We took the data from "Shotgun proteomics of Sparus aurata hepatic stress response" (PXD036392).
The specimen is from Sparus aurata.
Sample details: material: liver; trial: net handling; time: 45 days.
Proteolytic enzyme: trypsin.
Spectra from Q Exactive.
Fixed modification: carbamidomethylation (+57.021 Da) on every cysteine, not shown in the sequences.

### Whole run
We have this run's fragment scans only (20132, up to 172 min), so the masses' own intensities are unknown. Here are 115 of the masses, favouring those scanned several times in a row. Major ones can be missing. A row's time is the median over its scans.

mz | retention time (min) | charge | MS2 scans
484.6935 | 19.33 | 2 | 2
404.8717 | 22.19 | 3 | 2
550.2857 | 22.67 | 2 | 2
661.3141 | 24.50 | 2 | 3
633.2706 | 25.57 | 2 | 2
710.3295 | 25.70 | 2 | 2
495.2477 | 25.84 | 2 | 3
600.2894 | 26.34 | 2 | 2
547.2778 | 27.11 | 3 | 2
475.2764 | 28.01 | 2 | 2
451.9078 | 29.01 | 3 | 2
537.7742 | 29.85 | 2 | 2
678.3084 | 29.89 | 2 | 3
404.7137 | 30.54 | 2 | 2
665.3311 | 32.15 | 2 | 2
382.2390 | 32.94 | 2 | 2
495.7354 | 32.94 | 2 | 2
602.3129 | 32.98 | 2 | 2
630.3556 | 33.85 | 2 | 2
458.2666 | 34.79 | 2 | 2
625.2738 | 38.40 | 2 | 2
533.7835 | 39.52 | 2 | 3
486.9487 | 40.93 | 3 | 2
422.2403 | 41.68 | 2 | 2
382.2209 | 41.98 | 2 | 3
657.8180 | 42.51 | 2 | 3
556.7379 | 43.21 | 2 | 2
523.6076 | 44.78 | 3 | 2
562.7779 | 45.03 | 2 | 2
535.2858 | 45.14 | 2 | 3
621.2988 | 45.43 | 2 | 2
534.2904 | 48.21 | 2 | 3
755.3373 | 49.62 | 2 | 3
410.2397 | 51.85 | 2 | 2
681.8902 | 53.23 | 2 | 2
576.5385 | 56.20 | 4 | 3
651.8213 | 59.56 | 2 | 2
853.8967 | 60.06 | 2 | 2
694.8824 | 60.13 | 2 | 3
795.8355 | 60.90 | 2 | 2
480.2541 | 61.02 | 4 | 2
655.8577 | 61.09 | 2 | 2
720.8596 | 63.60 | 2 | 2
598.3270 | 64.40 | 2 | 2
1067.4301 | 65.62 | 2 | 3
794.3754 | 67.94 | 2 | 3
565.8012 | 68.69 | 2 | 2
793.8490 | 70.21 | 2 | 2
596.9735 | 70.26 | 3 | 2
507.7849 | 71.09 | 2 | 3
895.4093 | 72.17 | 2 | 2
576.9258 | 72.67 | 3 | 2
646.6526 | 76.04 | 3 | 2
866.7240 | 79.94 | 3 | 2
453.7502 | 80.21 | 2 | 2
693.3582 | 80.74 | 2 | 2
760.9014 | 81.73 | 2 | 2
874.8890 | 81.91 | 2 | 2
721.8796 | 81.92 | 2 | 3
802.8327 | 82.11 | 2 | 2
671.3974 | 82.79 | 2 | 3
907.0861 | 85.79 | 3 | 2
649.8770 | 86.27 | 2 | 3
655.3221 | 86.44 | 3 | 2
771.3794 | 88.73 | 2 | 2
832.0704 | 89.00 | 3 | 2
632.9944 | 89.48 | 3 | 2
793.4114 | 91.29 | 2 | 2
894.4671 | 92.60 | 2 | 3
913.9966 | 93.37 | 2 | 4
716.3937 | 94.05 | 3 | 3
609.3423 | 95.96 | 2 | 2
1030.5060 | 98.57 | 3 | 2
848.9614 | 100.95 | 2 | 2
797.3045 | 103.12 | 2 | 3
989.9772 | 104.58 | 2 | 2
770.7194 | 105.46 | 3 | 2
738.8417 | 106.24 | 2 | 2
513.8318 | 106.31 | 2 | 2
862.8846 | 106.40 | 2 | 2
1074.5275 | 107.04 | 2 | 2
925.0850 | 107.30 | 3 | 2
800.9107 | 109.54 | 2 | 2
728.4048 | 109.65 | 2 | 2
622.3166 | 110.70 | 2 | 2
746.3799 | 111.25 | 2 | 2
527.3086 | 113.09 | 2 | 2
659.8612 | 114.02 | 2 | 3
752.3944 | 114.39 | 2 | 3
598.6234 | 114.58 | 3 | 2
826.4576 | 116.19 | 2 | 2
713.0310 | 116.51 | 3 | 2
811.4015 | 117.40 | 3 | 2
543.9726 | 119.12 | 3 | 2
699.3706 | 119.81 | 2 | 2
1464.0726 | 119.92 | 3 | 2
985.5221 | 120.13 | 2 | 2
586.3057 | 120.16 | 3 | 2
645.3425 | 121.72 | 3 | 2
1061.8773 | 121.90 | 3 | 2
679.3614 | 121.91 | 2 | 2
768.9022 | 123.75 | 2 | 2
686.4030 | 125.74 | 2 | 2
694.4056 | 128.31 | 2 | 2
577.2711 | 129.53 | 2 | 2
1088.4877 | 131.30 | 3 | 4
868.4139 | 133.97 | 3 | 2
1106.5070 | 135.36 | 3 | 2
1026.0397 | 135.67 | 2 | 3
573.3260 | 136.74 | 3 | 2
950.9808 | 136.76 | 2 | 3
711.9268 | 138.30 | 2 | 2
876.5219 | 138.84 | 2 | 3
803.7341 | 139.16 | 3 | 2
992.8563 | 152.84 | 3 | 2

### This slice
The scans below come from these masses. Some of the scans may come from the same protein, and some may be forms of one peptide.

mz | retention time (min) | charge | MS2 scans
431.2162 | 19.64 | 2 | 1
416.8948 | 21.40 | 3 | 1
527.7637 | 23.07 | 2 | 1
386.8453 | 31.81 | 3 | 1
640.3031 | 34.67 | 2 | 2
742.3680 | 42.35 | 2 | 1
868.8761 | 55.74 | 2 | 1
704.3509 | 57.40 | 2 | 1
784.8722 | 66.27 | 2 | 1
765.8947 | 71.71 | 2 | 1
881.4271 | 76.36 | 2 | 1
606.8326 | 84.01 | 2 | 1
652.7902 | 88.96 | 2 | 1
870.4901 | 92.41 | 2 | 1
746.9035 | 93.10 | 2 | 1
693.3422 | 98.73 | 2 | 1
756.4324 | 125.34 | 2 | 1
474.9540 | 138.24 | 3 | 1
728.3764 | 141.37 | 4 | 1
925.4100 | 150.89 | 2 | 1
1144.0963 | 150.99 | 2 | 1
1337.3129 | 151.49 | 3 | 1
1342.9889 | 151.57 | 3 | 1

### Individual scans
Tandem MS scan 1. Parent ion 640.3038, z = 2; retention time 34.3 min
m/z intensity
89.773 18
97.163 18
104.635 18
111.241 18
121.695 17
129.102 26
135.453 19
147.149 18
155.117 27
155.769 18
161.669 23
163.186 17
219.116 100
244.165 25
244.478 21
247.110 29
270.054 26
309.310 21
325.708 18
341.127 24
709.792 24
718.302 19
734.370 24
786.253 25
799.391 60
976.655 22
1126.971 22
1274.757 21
Peaks accounted for:
244.17 y2 +PK
799.39 y8
247.11 b2 +M[Oxidation]V
129.10 y1-H2O
219.12 a2
Peptide call: M[Oxidation]VFSPADGSQPK [strong, 90%]

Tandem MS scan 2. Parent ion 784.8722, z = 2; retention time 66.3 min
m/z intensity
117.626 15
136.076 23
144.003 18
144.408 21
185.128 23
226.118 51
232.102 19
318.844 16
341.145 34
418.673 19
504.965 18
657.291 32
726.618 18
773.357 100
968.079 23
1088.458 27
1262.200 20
Peaks accounted for:
773.36 y6
1088.46 y9 +DAE
657.29 y11^2+ +PQ
185.13 b2 +LA
341.15 internal PQD
Peptide call: LAAPQDAEPWEGER [strong, 90%]

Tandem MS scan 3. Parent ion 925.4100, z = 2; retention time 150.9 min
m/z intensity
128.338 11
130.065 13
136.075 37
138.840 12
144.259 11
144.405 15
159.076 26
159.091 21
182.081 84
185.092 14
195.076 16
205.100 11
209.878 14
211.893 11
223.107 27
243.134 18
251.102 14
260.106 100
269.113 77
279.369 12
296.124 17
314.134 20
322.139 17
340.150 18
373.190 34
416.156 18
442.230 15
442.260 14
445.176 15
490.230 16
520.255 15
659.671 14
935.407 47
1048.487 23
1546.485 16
Peaks accounted for:
182.08 y1 +Y
269.11 y2 +S
340.15 y3 +A
260.11 b2 +VC
373.19 b3 +I
520.26 b4 +F
935.41 b7 +NDW
1048.49 b8 +L
251.10 y2-H2O
322.14 y3-H2O
159.08 internal AS
243.13 internal LE
416.16 internal NDW
490.23 internal IFND
136.08 Imm-Y
159.09 Imm-W
Peptide call: VCIFNDWLETTMASY [weak, 60%]; VCLFNDWLETTMASY [very weak, 35%]

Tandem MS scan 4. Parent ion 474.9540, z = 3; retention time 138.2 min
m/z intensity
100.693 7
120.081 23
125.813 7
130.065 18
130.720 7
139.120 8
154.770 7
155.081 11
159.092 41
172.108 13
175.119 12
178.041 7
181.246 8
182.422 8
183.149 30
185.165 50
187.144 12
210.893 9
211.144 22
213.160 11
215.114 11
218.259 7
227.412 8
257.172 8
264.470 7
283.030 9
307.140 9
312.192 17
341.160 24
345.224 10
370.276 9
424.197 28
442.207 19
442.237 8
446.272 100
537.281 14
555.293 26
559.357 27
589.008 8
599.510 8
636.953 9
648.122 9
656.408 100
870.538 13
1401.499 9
Peaks accounted for:
175.12 y1 +R
345.22 y3 +IG
446.27 y4 +T
559.36 y5 +I
656.41 y6 +P
870.54 y8 +TL
213.16 b2 +LV
215.11 y2-NH3
185.17 a2
155.08 internal PG
183.15 internal LP-CO
211.14 internal LP
312.19 internal TLP
341.16 internal PGW
442.21 internal PGWT
555.29 internal PGWTL
159.09 Imm-W
Peptide call: LVPGWTLPITIGR [very strong, 99%]

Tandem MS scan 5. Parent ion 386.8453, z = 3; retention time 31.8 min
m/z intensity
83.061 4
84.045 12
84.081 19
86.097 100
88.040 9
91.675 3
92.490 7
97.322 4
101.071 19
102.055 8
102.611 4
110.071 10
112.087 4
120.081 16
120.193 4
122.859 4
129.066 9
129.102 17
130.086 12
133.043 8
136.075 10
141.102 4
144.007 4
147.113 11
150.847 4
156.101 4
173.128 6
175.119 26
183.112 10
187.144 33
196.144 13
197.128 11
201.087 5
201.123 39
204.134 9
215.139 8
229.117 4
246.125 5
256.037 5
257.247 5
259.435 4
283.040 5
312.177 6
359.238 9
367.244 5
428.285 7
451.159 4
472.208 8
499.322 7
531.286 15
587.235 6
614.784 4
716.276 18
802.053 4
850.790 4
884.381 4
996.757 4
Peaks accounted for:
175.12 y1 +R
312.18 y2 +H
472.21 y3 +C
587.24 y4 +D
716.28 y5 +E
229.12 b2 +DL
88.04 a1
201.12 a2
84.05 Imm-E-H2O
86.10 Imm-L/I
102.06 Imm-E
110.07 Imm-H
112.09 Imm-R-NH3
133.04 Imm-C(cam)
Peptide call: DLTLEDCHR [very strong, 99%]

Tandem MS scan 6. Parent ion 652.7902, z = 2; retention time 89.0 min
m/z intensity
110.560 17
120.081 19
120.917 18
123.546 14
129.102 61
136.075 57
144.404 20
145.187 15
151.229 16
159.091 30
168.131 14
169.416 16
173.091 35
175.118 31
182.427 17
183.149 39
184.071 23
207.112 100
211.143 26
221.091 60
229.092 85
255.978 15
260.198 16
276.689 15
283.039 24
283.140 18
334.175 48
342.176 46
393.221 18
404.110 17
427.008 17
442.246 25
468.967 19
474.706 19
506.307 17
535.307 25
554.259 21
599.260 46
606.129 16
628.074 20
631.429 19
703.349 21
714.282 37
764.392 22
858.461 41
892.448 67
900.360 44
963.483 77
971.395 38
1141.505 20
Peaks accounted for:
175.12 y1 +R
599.26 y4 +TYC
714.28 y5 +D
900.36 y6 +W
971.40 y7 +A
1141.51 y9 +GL
221.09 b2 +YG
334.18 b3 +L
136.08 Imm-Y
159.09 Imm-W
Peptide call: YGLAWDTYCR [very strong, 99%]
Looks chimeric with: NNLAGAEELFAR (2+, m/z 652.83): b2 229.09, b3 342.18, y3 393.22, y4 506.31, y6 764.39, y8 892.45, y9 963.48

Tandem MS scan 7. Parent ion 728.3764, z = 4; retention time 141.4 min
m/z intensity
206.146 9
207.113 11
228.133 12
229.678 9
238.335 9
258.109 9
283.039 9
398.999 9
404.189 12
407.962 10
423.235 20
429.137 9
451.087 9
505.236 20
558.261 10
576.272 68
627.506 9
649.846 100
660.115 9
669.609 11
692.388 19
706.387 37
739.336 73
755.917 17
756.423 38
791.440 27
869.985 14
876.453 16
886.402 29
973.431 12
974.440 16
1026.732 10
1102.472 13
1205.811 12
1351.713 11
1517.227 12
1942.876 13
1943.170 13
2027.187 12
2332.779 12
Peaks accounted for:
404.19 y3 +NDR
505.24 y4 +T
576.27 y5 +A
739.34 y6 +Y
886.40 y7 +F
973.43 y8 +S
1102.47 y9 +E
423.24 b4
649.85 b12^2+
706.39 b13^2+ +I
755.92 b14^2+ +V
791.44 b15^2+ +A
558.26 y5-H2O
228.13 internal AVG
258.11 internal GAE
Peptide call: TIAHPLLHSVNDIVAVGAESFYATNDR [strong, 90%]

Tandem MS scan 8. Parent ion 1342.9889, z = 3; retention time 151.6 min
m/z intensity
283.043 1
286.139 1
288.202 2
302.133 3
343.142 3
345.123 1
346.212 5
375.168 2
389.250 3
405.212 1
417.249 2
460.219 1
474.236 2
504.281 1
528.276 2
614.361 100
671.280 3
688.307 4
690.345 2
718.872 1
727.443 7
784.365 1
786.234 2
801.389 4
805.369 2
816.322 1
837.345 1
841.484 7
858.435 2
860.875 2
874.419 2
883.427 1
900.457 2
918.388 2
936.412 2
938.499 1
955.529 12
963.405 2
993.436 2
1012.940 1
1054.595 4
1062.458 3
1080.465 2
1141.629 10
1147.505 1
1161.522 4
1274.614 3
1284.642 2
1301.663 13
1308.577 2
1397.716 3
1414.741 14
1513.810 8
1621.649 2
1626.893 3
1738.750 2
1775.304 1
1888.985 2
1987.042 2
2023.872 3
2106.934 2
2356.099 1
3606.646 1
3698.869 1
Peaks accounted for:
288.20 y2 +LR
389.25 y3 +T
614.36 y5 +PQ
727.44 y6 +I
841.48 y7 +N
955.53 y8 +N
1054.60 y9 +V
1141.63 y10 +S
1301.66 y11 +C
1414.74 y12 +L
1513.81 y13 +V
1626.89 y14 +L
1987.04 y17 +VCT
346.21 b3 +FVV
417.25 b4 +A
504.28 b5 +S
690.35 b7 +GE
805.37 b8 +D
938.50 y8-NH3
1284.64 y11-NH3
1397.72 y12-NH3
286.14 internal VDA
302.13 internal SVD
375.17 internal CTL
460.22 internal VVCT
474.24 internal VCTL
Peptide call: FVVASGEDM[Oxidation]GSVEDESVDAVVCTLVLCSVNNIPQTLR at M+1 [strong, 90%]

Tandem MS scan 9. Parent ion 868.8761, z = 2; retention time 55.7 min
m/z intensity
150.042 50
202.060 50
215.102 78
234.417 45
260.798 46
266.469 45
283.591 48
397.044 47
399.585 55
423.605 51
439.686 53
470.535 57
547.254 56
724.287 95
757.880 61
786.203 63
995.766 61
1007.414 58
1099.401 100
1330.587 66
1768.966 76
Peaks accounted for:
724.29 y6
1099.40 y9 +EMD
215.10 b2 +VD
1330.59 y12-CH4SO
Peptide call: VDQPVVEMDGDEM[Oxidation]TR [weak, 55%]

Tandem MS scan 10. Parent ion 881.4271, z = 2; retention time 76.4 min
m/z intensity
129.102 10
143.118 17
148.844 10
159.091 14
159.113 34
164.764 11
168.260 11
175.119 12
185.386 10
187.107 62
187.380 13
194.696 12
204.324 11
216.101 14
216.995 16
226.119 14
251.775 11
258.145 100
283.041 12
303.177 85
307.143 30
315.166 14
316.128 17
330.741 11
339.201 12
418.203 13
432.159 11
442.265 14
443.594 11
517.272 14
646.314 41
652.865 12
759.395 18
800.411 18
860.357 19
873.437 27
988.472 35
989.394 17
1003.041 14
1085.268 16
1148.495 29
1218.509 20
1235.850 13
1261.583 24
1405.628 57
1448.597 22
Peaks accounted for:
175.12 y1 +R
303.18 y2 +Q
418.20 y3 +D
517.27 y4 +V
646.31 y5 +E
759.40 y6 +I
873.44 y7 +N
988.47 y8 +D
1148.50 y9 +C
1261.58 y10 +L
1405.63 y12 +GS
187.11 b2 +SV
258.15 b3 +A
339.20 b4-H2O
159.11 a2
315.17 internal AVGS
Peptide call: SVAVGSLCDNIEVDQR [very strong, 99%]
Looks chimeric with: WETETQEGYDAFCK (2+, m/z 882.36): y2 307.14, b2 316.13, y7 860.36, y8 989.39, y10 1218.51, y12 1448.60

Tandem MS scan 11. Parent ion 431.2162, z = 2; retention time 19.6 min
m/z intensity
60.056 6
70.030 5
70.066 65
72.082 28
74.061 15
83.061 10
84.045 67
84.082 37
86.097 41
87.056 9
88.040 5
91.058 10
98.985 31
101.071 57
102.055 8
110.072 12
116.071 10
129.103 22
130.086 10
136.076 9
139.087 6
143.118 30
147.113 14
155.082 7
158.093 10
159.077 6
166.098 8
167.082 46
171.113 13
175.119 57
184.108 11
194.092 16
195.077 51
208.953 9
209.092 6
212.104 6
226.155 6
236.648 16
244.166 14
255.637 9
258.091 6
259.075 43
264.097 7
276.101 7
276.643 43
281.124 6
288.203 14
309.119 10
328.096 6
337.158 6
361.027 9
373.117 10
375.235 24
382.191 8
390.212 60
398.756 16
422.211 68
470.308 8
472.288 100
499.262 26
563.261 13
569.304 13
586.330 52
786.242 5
Peaks accounted for:
175.12 y1 +R
288.20 y2 +I
375.24 y3 +S
472.29 y4 +P
236.65 y4^2+
586.33 y5 +N
276.10 b2 +QM[Oxidation]
158.09 y1-NH3
569.30 y5-NH3
212.10 b2-CH4SO
258.09 b2-H2O
259.08 b2-NH3
373.12 b3-NH3
101.07 a1
422.21 prec-H2O^2+
70.07 Imm-P
84.05 Imm-Q-NH3
86.10 Imm-L/I
87.06 Imm-N
Peptide call: QM[Oxidation]NPSIR [very strong, 99%]

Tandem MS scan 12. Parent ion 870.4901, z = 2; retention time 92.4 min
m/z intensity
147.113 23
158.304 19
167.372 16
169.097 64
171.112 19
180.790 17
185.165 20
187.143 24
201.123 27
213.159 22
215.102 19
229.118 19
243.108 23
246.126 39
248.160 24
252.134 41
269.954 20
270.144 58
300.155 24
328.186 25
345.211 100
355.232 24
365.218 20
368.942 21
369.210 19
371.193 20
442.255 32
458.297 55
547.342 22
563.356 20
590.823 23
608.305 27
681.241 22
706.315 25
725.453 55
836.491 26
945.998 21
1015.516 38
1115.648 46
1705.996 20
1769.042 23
Peaks accounted for:
147.11 y1 +K
248.16 y2 +T
345.21 y3 +P
458.30 y4 +L
725.45 y7 +PVA
1115.65 y10 +YVQ
169.10 b2 +PA
270.14 b3 +T
1015.52 b9
328.19 y3-NH3
836.49 y8-NH3
252.13 b3-H2O
365.22 b4-H2O
608.31 b6-NH3
171.11 internal VA
243.11 internal NQ
Peptide call: PATLNQYVQPVALPTK [very strong, 99%]

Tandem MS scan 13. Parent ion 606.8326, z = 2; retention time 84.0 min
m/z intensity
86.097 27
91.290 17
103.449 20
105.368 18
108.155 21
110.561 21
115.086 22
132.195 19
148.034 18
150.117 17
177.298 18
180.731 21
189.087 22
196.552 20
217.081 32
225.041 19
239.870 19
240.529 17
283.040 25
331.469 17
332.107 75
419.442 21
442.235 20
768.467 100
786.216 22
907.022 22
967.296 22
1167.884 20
Peaks accounted for:
768.47 y7
217.08 b2 +SE
332.11 b3 +D
189.09 a2
86.10 Imm-L/I
Peptide call: SEDLPQLALAR [strong, 90%]

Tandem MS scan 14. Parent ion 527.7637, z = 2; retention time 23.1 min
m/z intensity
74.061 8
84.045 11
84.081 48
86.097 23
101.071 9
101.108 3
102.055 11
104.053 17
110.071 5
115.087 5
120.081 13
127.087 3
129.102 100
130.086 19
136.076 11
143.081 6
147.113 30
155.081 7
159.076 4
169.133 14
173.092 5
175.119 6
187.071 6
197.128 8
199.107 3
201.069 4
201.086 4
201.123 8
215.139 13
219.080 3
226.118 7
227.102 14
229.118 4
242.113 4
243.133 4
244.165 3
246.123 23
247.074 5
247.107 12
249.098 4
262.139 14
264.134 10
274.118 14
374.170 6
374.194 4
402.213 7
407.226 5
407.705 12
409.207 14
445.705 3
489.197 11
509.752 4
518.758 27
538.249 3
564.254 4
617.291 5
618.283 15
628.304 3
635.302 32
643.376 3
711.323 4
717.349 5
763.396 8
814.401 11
Peaks accounted for:
147.11 y1 +K
262.14 y2 +D
409.21 y3 +F
538.25 y4 +E
635.30 y5 +P
763.40 y6 +K
129.10 y1-H2O
130.09 y1-NH3
617.29 y5-H2O
274.12 b2-H2O
402.21 b3-H2O
628.30 b5-H2O
445.71 b7-H2O^2+
101.07 a1
264.13 a2
518.76 prec-H2O^2+
374.17 internal PEF
489.20 internal PEFD
84.05 Imm-E-H2O
84.08 Imm-K-NH3
101.11 Imm-K
102.06 Imm-E
120.08 Imm-F
136.08 Imm-Y
Peptide call: QYKPEFDK [very strong, 99%]

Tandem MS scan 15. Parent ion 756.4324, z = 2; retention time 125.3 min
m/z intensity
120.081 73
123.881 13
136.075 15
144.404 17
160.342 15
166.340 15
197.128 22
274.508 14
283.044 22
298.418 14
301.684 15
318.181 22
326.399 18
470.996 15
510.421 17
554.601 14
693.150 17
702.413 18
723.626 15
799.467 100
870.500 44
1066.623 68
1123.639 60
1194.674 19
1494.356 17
Peaks accounted for:
702.41 y6
799.47 y7 +P
870.50 y8 +A
1066.62 y10 +PV
1123.64 y11 +G
1194.67 y12 +A
318.18 b3 +IGF
197.13 internal PV
120.08 Imm-F
Peptide call: IGFAGPVAPSLDVLR [strong, 90%]

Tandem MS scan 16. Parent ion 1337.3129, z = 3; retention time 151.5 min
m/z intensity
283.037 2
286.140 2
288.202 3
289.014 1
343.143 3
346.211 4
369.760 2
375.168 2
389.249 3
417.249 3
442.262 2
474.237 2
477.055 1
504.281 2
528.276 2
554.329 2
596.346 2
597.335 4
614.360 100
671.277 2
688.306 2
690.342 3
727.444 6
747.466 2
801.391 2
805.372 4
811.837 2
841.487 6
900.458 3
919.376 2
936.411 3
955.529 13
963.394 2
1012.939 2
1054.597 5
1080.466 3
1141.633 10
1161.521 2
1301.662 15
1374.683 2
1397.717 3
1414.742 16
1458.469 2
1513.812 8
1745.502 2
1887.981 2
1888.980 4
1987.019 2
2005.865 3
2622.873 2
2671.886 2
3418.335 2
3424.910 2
Peaks accounted for:
288.20 y2 +LR
389.25 y3 +T
614.36 y5 +PQ
727.44 y6 +I
841.49 y7 +N
955.53 y8 +N
1054.60 y9 +V
1141.63 y10 +S
1301.66 y11 +C
1414.74 y12 +L
1513.81 y13 +V
1887.98 y16 +CTL
346.21 b3 +FVV
417.25 b4 +A
504.28 b5 +S
690.34 b7 +GE
805.37 b8 +D
936.41 b9 +M
1080.47 b11 +GS
596.35 y5-H2O
597.34 y5-NH3
1397.72 y12-NH3
1161.52 b12-H2O
2005.87 b20-H2O
286.14 internal VDA
375.17 internal CTL
474.24 internal VCTL
1888.98 y16 M+1
Peptide call: FVVASGEDMGSVEDESVDAVVCTLVLCSVNNIPQTLR [very strong, 99%]

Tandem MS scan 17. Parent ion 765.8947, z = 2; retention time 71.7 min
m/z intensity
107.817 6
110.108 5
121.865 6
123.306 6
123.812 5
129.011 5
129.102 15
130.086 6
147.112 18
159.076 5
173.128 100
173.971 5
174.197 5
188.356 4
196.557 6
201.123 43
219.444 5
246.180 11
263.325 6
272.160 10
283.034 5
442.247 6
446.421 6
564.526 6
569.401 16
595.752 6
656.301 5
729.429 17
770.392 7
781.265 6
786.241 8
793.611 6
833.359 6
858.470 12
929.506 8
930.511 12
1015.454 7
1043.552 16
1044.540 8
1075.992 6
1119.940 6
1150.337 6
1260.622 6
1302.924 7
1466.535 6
Peaks accounted for:
147.11 y1 +K
246.18 y2 +V
569.40 y5 +PLL
729.43 y6 +C
858.47 y7 +E
929.51 y8 +A
1043.55 y9 +N
201.12 b2 +SL
272.16 b3 +A
129.10 y1-H2O
130.09 y1-NH3
173.13 a2
159.08 internal AS
Peptide call: SLASENAECPLLVK [very strong, 99%]

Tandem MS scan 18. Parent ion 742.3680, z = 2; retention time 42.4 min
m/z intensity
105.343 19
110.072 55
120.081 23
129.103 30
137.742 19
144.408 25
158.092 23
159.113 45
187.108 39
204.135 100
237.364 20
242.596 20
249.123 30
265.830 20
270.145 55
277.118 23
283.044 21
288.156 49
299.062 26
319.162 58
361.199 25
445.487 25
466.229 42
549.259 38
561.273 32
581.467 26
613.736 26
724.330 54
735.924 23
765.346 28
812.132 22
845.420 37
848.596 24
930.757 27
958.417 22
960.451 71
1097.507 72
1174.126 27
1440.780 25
Peaks accounted for:
361.20 y2 +WR
561.27 y4 +AE
845.42 y7 +QGV
960.45 y8 +D
1097.51 y9 +H
549.26 y9^2+
187.11 b2 +SV
288.16 b3 +T
158.09 y1-NH3
270.15 b3-H2O
159.11 a2
110.07 Imm-H
Peptide call: SVTVHDQGVAEWR [very strong, 99%]

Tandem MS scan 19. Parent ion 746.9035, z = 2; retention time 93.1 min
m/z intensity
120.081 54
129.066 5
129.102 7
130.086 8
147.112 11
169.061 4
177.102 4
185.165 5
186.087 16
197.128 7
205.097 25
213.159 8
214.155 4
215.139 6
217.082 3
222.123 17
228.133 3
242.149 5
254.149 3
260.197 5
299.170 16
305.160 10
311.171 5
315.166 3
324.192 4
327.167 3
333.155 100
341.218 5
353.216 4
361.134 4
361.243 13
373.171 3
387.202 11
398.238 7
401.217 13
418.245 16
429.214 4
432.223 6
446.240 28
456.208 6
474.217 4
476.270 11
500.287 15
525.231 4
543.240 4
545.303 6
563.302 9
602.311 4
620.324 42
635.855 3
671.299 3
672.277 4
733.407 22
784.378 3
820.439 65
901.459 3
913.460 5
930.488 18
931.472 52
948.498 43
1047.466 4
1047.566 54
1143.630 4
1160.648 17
Peaks accounted for:
147.11 y1 +K
260.20 y2 +L
361.24 y3 +T
476.27 y4 +D
563.30 y5 +S
620.32 y6 +G
733.41 y7 +L
820.44 y8 +S
948.50 y9 +Q
1047.57 y10 +V
1160.65 y11 +L
205.10 b2 +FG
333.16 b3 +Q
446.24 b4 +L
545.30 b5 +V
129.10 y1-H2O
130.09 y1-NH3
602.31 y6-H2O
931.47 y9-NH3
1143.63 y11-NH3
635.86 y12-H2O^2+
429.21 b4-NH3
177.10 a2
305.16 a3
418.25 a4
185.17 internal LV-CO
186.09 internal GQ
197.13 internal TL-H2O
213.16 internal LV
214.16 internal QL-CO
215.14 internal TL
217.08 internal DT
228.13 internal VQ
242.15 internal QL
299.17 internal GQL
315.17 internal VQS
341.22 internal QLV
361.13 internal GSDT
373.17 internal LGSD
398.24 internal GQLV
120.08 Imm-F
Peptide call: FGQLVQSLGSDTLK [very strong, 99%]

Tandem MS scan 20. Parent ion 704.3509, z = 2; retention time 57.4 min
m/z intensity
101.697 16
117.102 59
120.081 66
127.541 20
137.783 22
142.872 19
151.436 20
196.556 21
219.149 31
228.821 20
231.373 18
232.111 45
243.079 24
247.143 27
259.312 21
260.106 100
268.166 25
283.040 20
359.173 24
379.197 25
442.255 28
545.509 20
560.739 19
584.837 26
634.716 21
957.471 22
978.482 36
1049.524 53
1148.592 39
Peaks accounted for:
379.20 y3 +MTK
978.48 y9
1049.52 y10 +A
1148.59 y11 +V
260.11 b2 +VC
359.17 b3 +V
232.11 a2
Peptide call: VCVATVENGVMTK [strong, 90%]

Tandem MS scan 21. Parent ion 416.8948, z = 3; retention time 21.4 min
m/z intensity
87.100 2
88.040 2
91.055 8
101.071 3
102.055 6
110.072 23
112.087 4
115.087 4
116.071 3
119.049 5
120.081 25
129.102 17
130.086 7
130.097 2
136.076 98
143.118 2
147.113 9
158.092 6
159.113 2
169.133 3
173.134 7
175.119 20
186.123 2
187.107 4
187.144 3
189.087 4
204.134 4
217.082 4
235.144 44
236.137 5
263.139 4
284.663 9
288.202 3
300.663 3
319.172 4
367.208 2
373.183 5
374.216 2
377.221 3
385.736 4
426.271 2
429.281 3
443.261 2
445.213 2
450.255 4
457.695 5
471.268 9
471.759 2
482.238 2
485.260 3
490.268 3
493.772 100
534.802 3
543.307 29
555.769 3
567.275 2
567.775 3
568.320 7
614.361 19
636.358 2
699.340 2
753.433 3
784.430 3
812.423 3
Peaks accounted for:
175.12 y1 +R
288.20 y2 +L
614.36 y5 +PQT
385.74 y6^2+ +R
450.26 y7^2+ +E
493.77 y8^2+ +S
543.31 y9^2+ +V
263.14 b2 +YV
158.09 y1-NH3
186.12 y3-H2O^2+
753.43 y6-NH3
377.22 y6-NH3^2+
485.26 y8-NH3^2+
235.14 a2
159.11 internal VS-CO
187.11 internal VS
189.09 internal SE-CO
217.08 internal SE
373.18 internal SER
101.07 Imm-Q
102.06 Imm-E
112.09 Imm-R-NH3
136.08 Imm-Y
Peptide call: YVSERPQTLR [very strong, 99%]

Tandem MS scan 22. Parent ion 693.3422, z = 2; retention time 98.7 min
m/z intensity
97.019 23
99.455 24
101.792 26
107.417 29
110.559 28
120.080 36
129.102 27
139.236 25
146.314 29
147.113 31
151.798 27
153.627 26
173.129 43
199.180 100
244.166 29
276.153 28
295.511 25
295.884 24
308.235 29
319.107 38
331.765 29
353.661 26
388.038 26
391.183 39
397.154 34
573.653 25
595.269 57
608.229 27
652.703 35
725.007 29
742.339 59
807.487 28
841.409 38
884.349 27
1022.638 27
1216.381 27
Peaks accounted for:
147.11 y1 +K
276.15 y2 +E
391.18 y3 +D
595.27 y5 +GF
742.34 y6 +F
841.41 y7 +V
129.10 y1-H2O
199.18 a2
319.11 internal CSA
120.08 Imm-F
Peptide call: IICSAVFGFDEK [very strong, 99%]

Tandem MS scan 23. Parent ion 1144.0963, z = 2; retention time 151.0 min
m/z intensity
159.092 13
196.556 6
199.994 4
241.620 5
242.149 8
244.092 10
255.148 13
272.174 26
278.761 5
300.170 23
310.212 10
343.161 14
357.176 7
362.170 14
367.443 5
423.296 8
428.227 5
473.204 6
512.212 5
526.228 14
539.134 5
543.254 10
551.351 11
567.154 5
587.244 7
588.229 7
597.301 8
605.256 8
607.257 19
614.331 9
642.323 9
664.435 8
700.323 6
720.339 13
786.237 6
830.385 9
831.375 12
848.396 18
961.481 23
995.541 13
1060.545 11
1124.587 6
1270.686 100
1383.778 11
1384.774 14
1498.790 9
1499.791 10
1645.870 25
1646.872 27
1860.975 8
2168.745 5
Peaks accounted for:
607.26 y5
720.34 y6 +L
848.40 y7 +Q
961.48 y8 +I
1060.55 y9 +V
1270.69 y11 +PL
1383.78 y12 +I
1498.79 y13 +D
1645.87 y14 +F
300.17 b2 +WL
428.23 b3 +Q
543.25 b4 +D
642.32 b5 +V
830.39 y7-H2O
831.38 y7-NH3
526.23 b4-NH3
272.17 a2
614.33 a5
242.15 internal LQ
244.09 internal QD
310.21 internal PLV
343.16 internal QDV
357.18 internal LQD
362.17 internal DVF
423.30 internal IPLV
551.35 internal PLVIQ
664.44 internal PLVIQL
159.09 Imm-W
1384.77 y12 M+1
1499.79 y13 M+1
1646.87 y14 M+1
Peptide call: WLQDVFDIPLVIQLTDDEK [very strong, 99%]

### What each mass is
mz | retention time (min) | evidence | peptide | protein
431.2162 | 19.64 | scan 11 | QM[Oxidation]NPSIR | uba1
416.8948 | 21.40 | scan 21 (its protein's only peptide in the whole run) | YVSERPQTLR | ARFGEF2 (rests on one peptide)
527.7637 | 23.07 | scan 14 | QYKPEFDK | IDH2
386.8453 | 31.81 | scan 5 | DLTLEDCHR | WARS1
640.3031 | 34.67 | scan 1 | M[Oxidation]VFSPADGSQPK | IDH2
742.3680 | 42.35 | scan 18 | SVTVHDQGVAEWR | uba1
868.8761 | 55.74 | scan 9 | VDQPVVEMDGDEM[Oxidation]TR (uncertain) | IDH2, if the peptide is right
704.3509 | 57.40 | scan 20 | VCVATVENGVMTK | IDH2
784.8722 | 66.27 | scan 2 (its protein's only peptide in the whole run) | LAAPQDAEPWEGER | ces3 (rests on one peptide)
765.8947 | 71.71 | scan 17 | SLASENAECPLLVK | prss59
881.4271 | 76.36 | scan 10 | SVAVGSLCDNIEVDQR | Paraoxonase (A0A671TVX3)
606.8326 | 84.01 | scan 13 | SEDLPQLALAR | prss59
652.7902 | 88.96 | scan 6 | YGLAWDTYCR | TM7SF2
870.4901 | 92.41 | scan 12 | PATLNQYVQPVALPTK | a variant or close relative of trypsin (A0A671WLF8)
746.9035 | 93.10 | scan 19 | FGQLVQSLGSDTLK | MVP
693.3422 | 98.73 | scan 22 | IICSAVFGFDEK | MVP
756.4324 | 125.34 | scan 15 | IGFAGPVAPSLDVLR | arylamine N-acetyltransferase (A0A671XEL2)
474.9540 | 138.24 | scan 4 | LVPGWTLPITIGR | IDH2
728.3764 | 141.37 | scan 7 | TIAHPLLHSVNDIVAVGAESFYATNDR | Paraoxonase (A0A671TVX3)
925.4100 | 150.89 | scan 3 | VCIFNDWLETTMASY (I or L uncertain) | trypsin (A0A671WLF8)
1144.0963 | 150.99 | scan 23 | WLQDVFDIPLVIQLTDDEK | WARS1
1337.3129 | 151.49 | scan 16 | FVVASGEDMGSVEDESVDAVVCTLVLCSVNNIPQTLR | TMT1A
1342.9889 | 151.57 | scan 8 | FVVASGEDM[Oxidation]GSVEDESVDAVVCTLVLCSVNNIPQTLR at M+1 | TMT1A

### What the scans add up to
- Scans 1, 4, 14 and 20: 4 peptides of isocitrate dehydrogenase (NADP(+)) (IDH2, A0A671WT70). These scans cover residues 251-263, 285-296, 364-371 and 492-504 of its 542 residues. Scan 9 may belong here too.
- Scans 3 and 12: 2 peptides of trypsin (LOC115566653, A0A671WLF8) or of its close relatives.
- Scans 5 and 23: 2 peptides of Tryptophan--tRNA ligase, cytoplasmic (WARS1, A0A671TUY3). These scans cover residues 188-206 and 211-219 of its 476 residues.
- Scans 7 and 10: 2 peptides of Paraoxonase (LOC115567495, A0A671TVX3). These scans cover residues 158-184 and 261-276 of its 356 residues.
- Scans 11 and 18: 2 peptides of E1 ubiquitin-activating enzyme (uba1, A0A671UQN0). These scans cover residues 131-143 and 571-577 of its 1090 residues.
- Scans 13 and 17: 2 peptides of Serine protease 59, putative (prss59, A0A671XAI2). These scans cover residues 216-229 and 469-479 of its 492 residues.
- Scans 19 and 22: 2 peptides of Major vault protein (MVP, A0A671WGR6). These scans cover residues 629-640 and 816-829 of its 882 residues.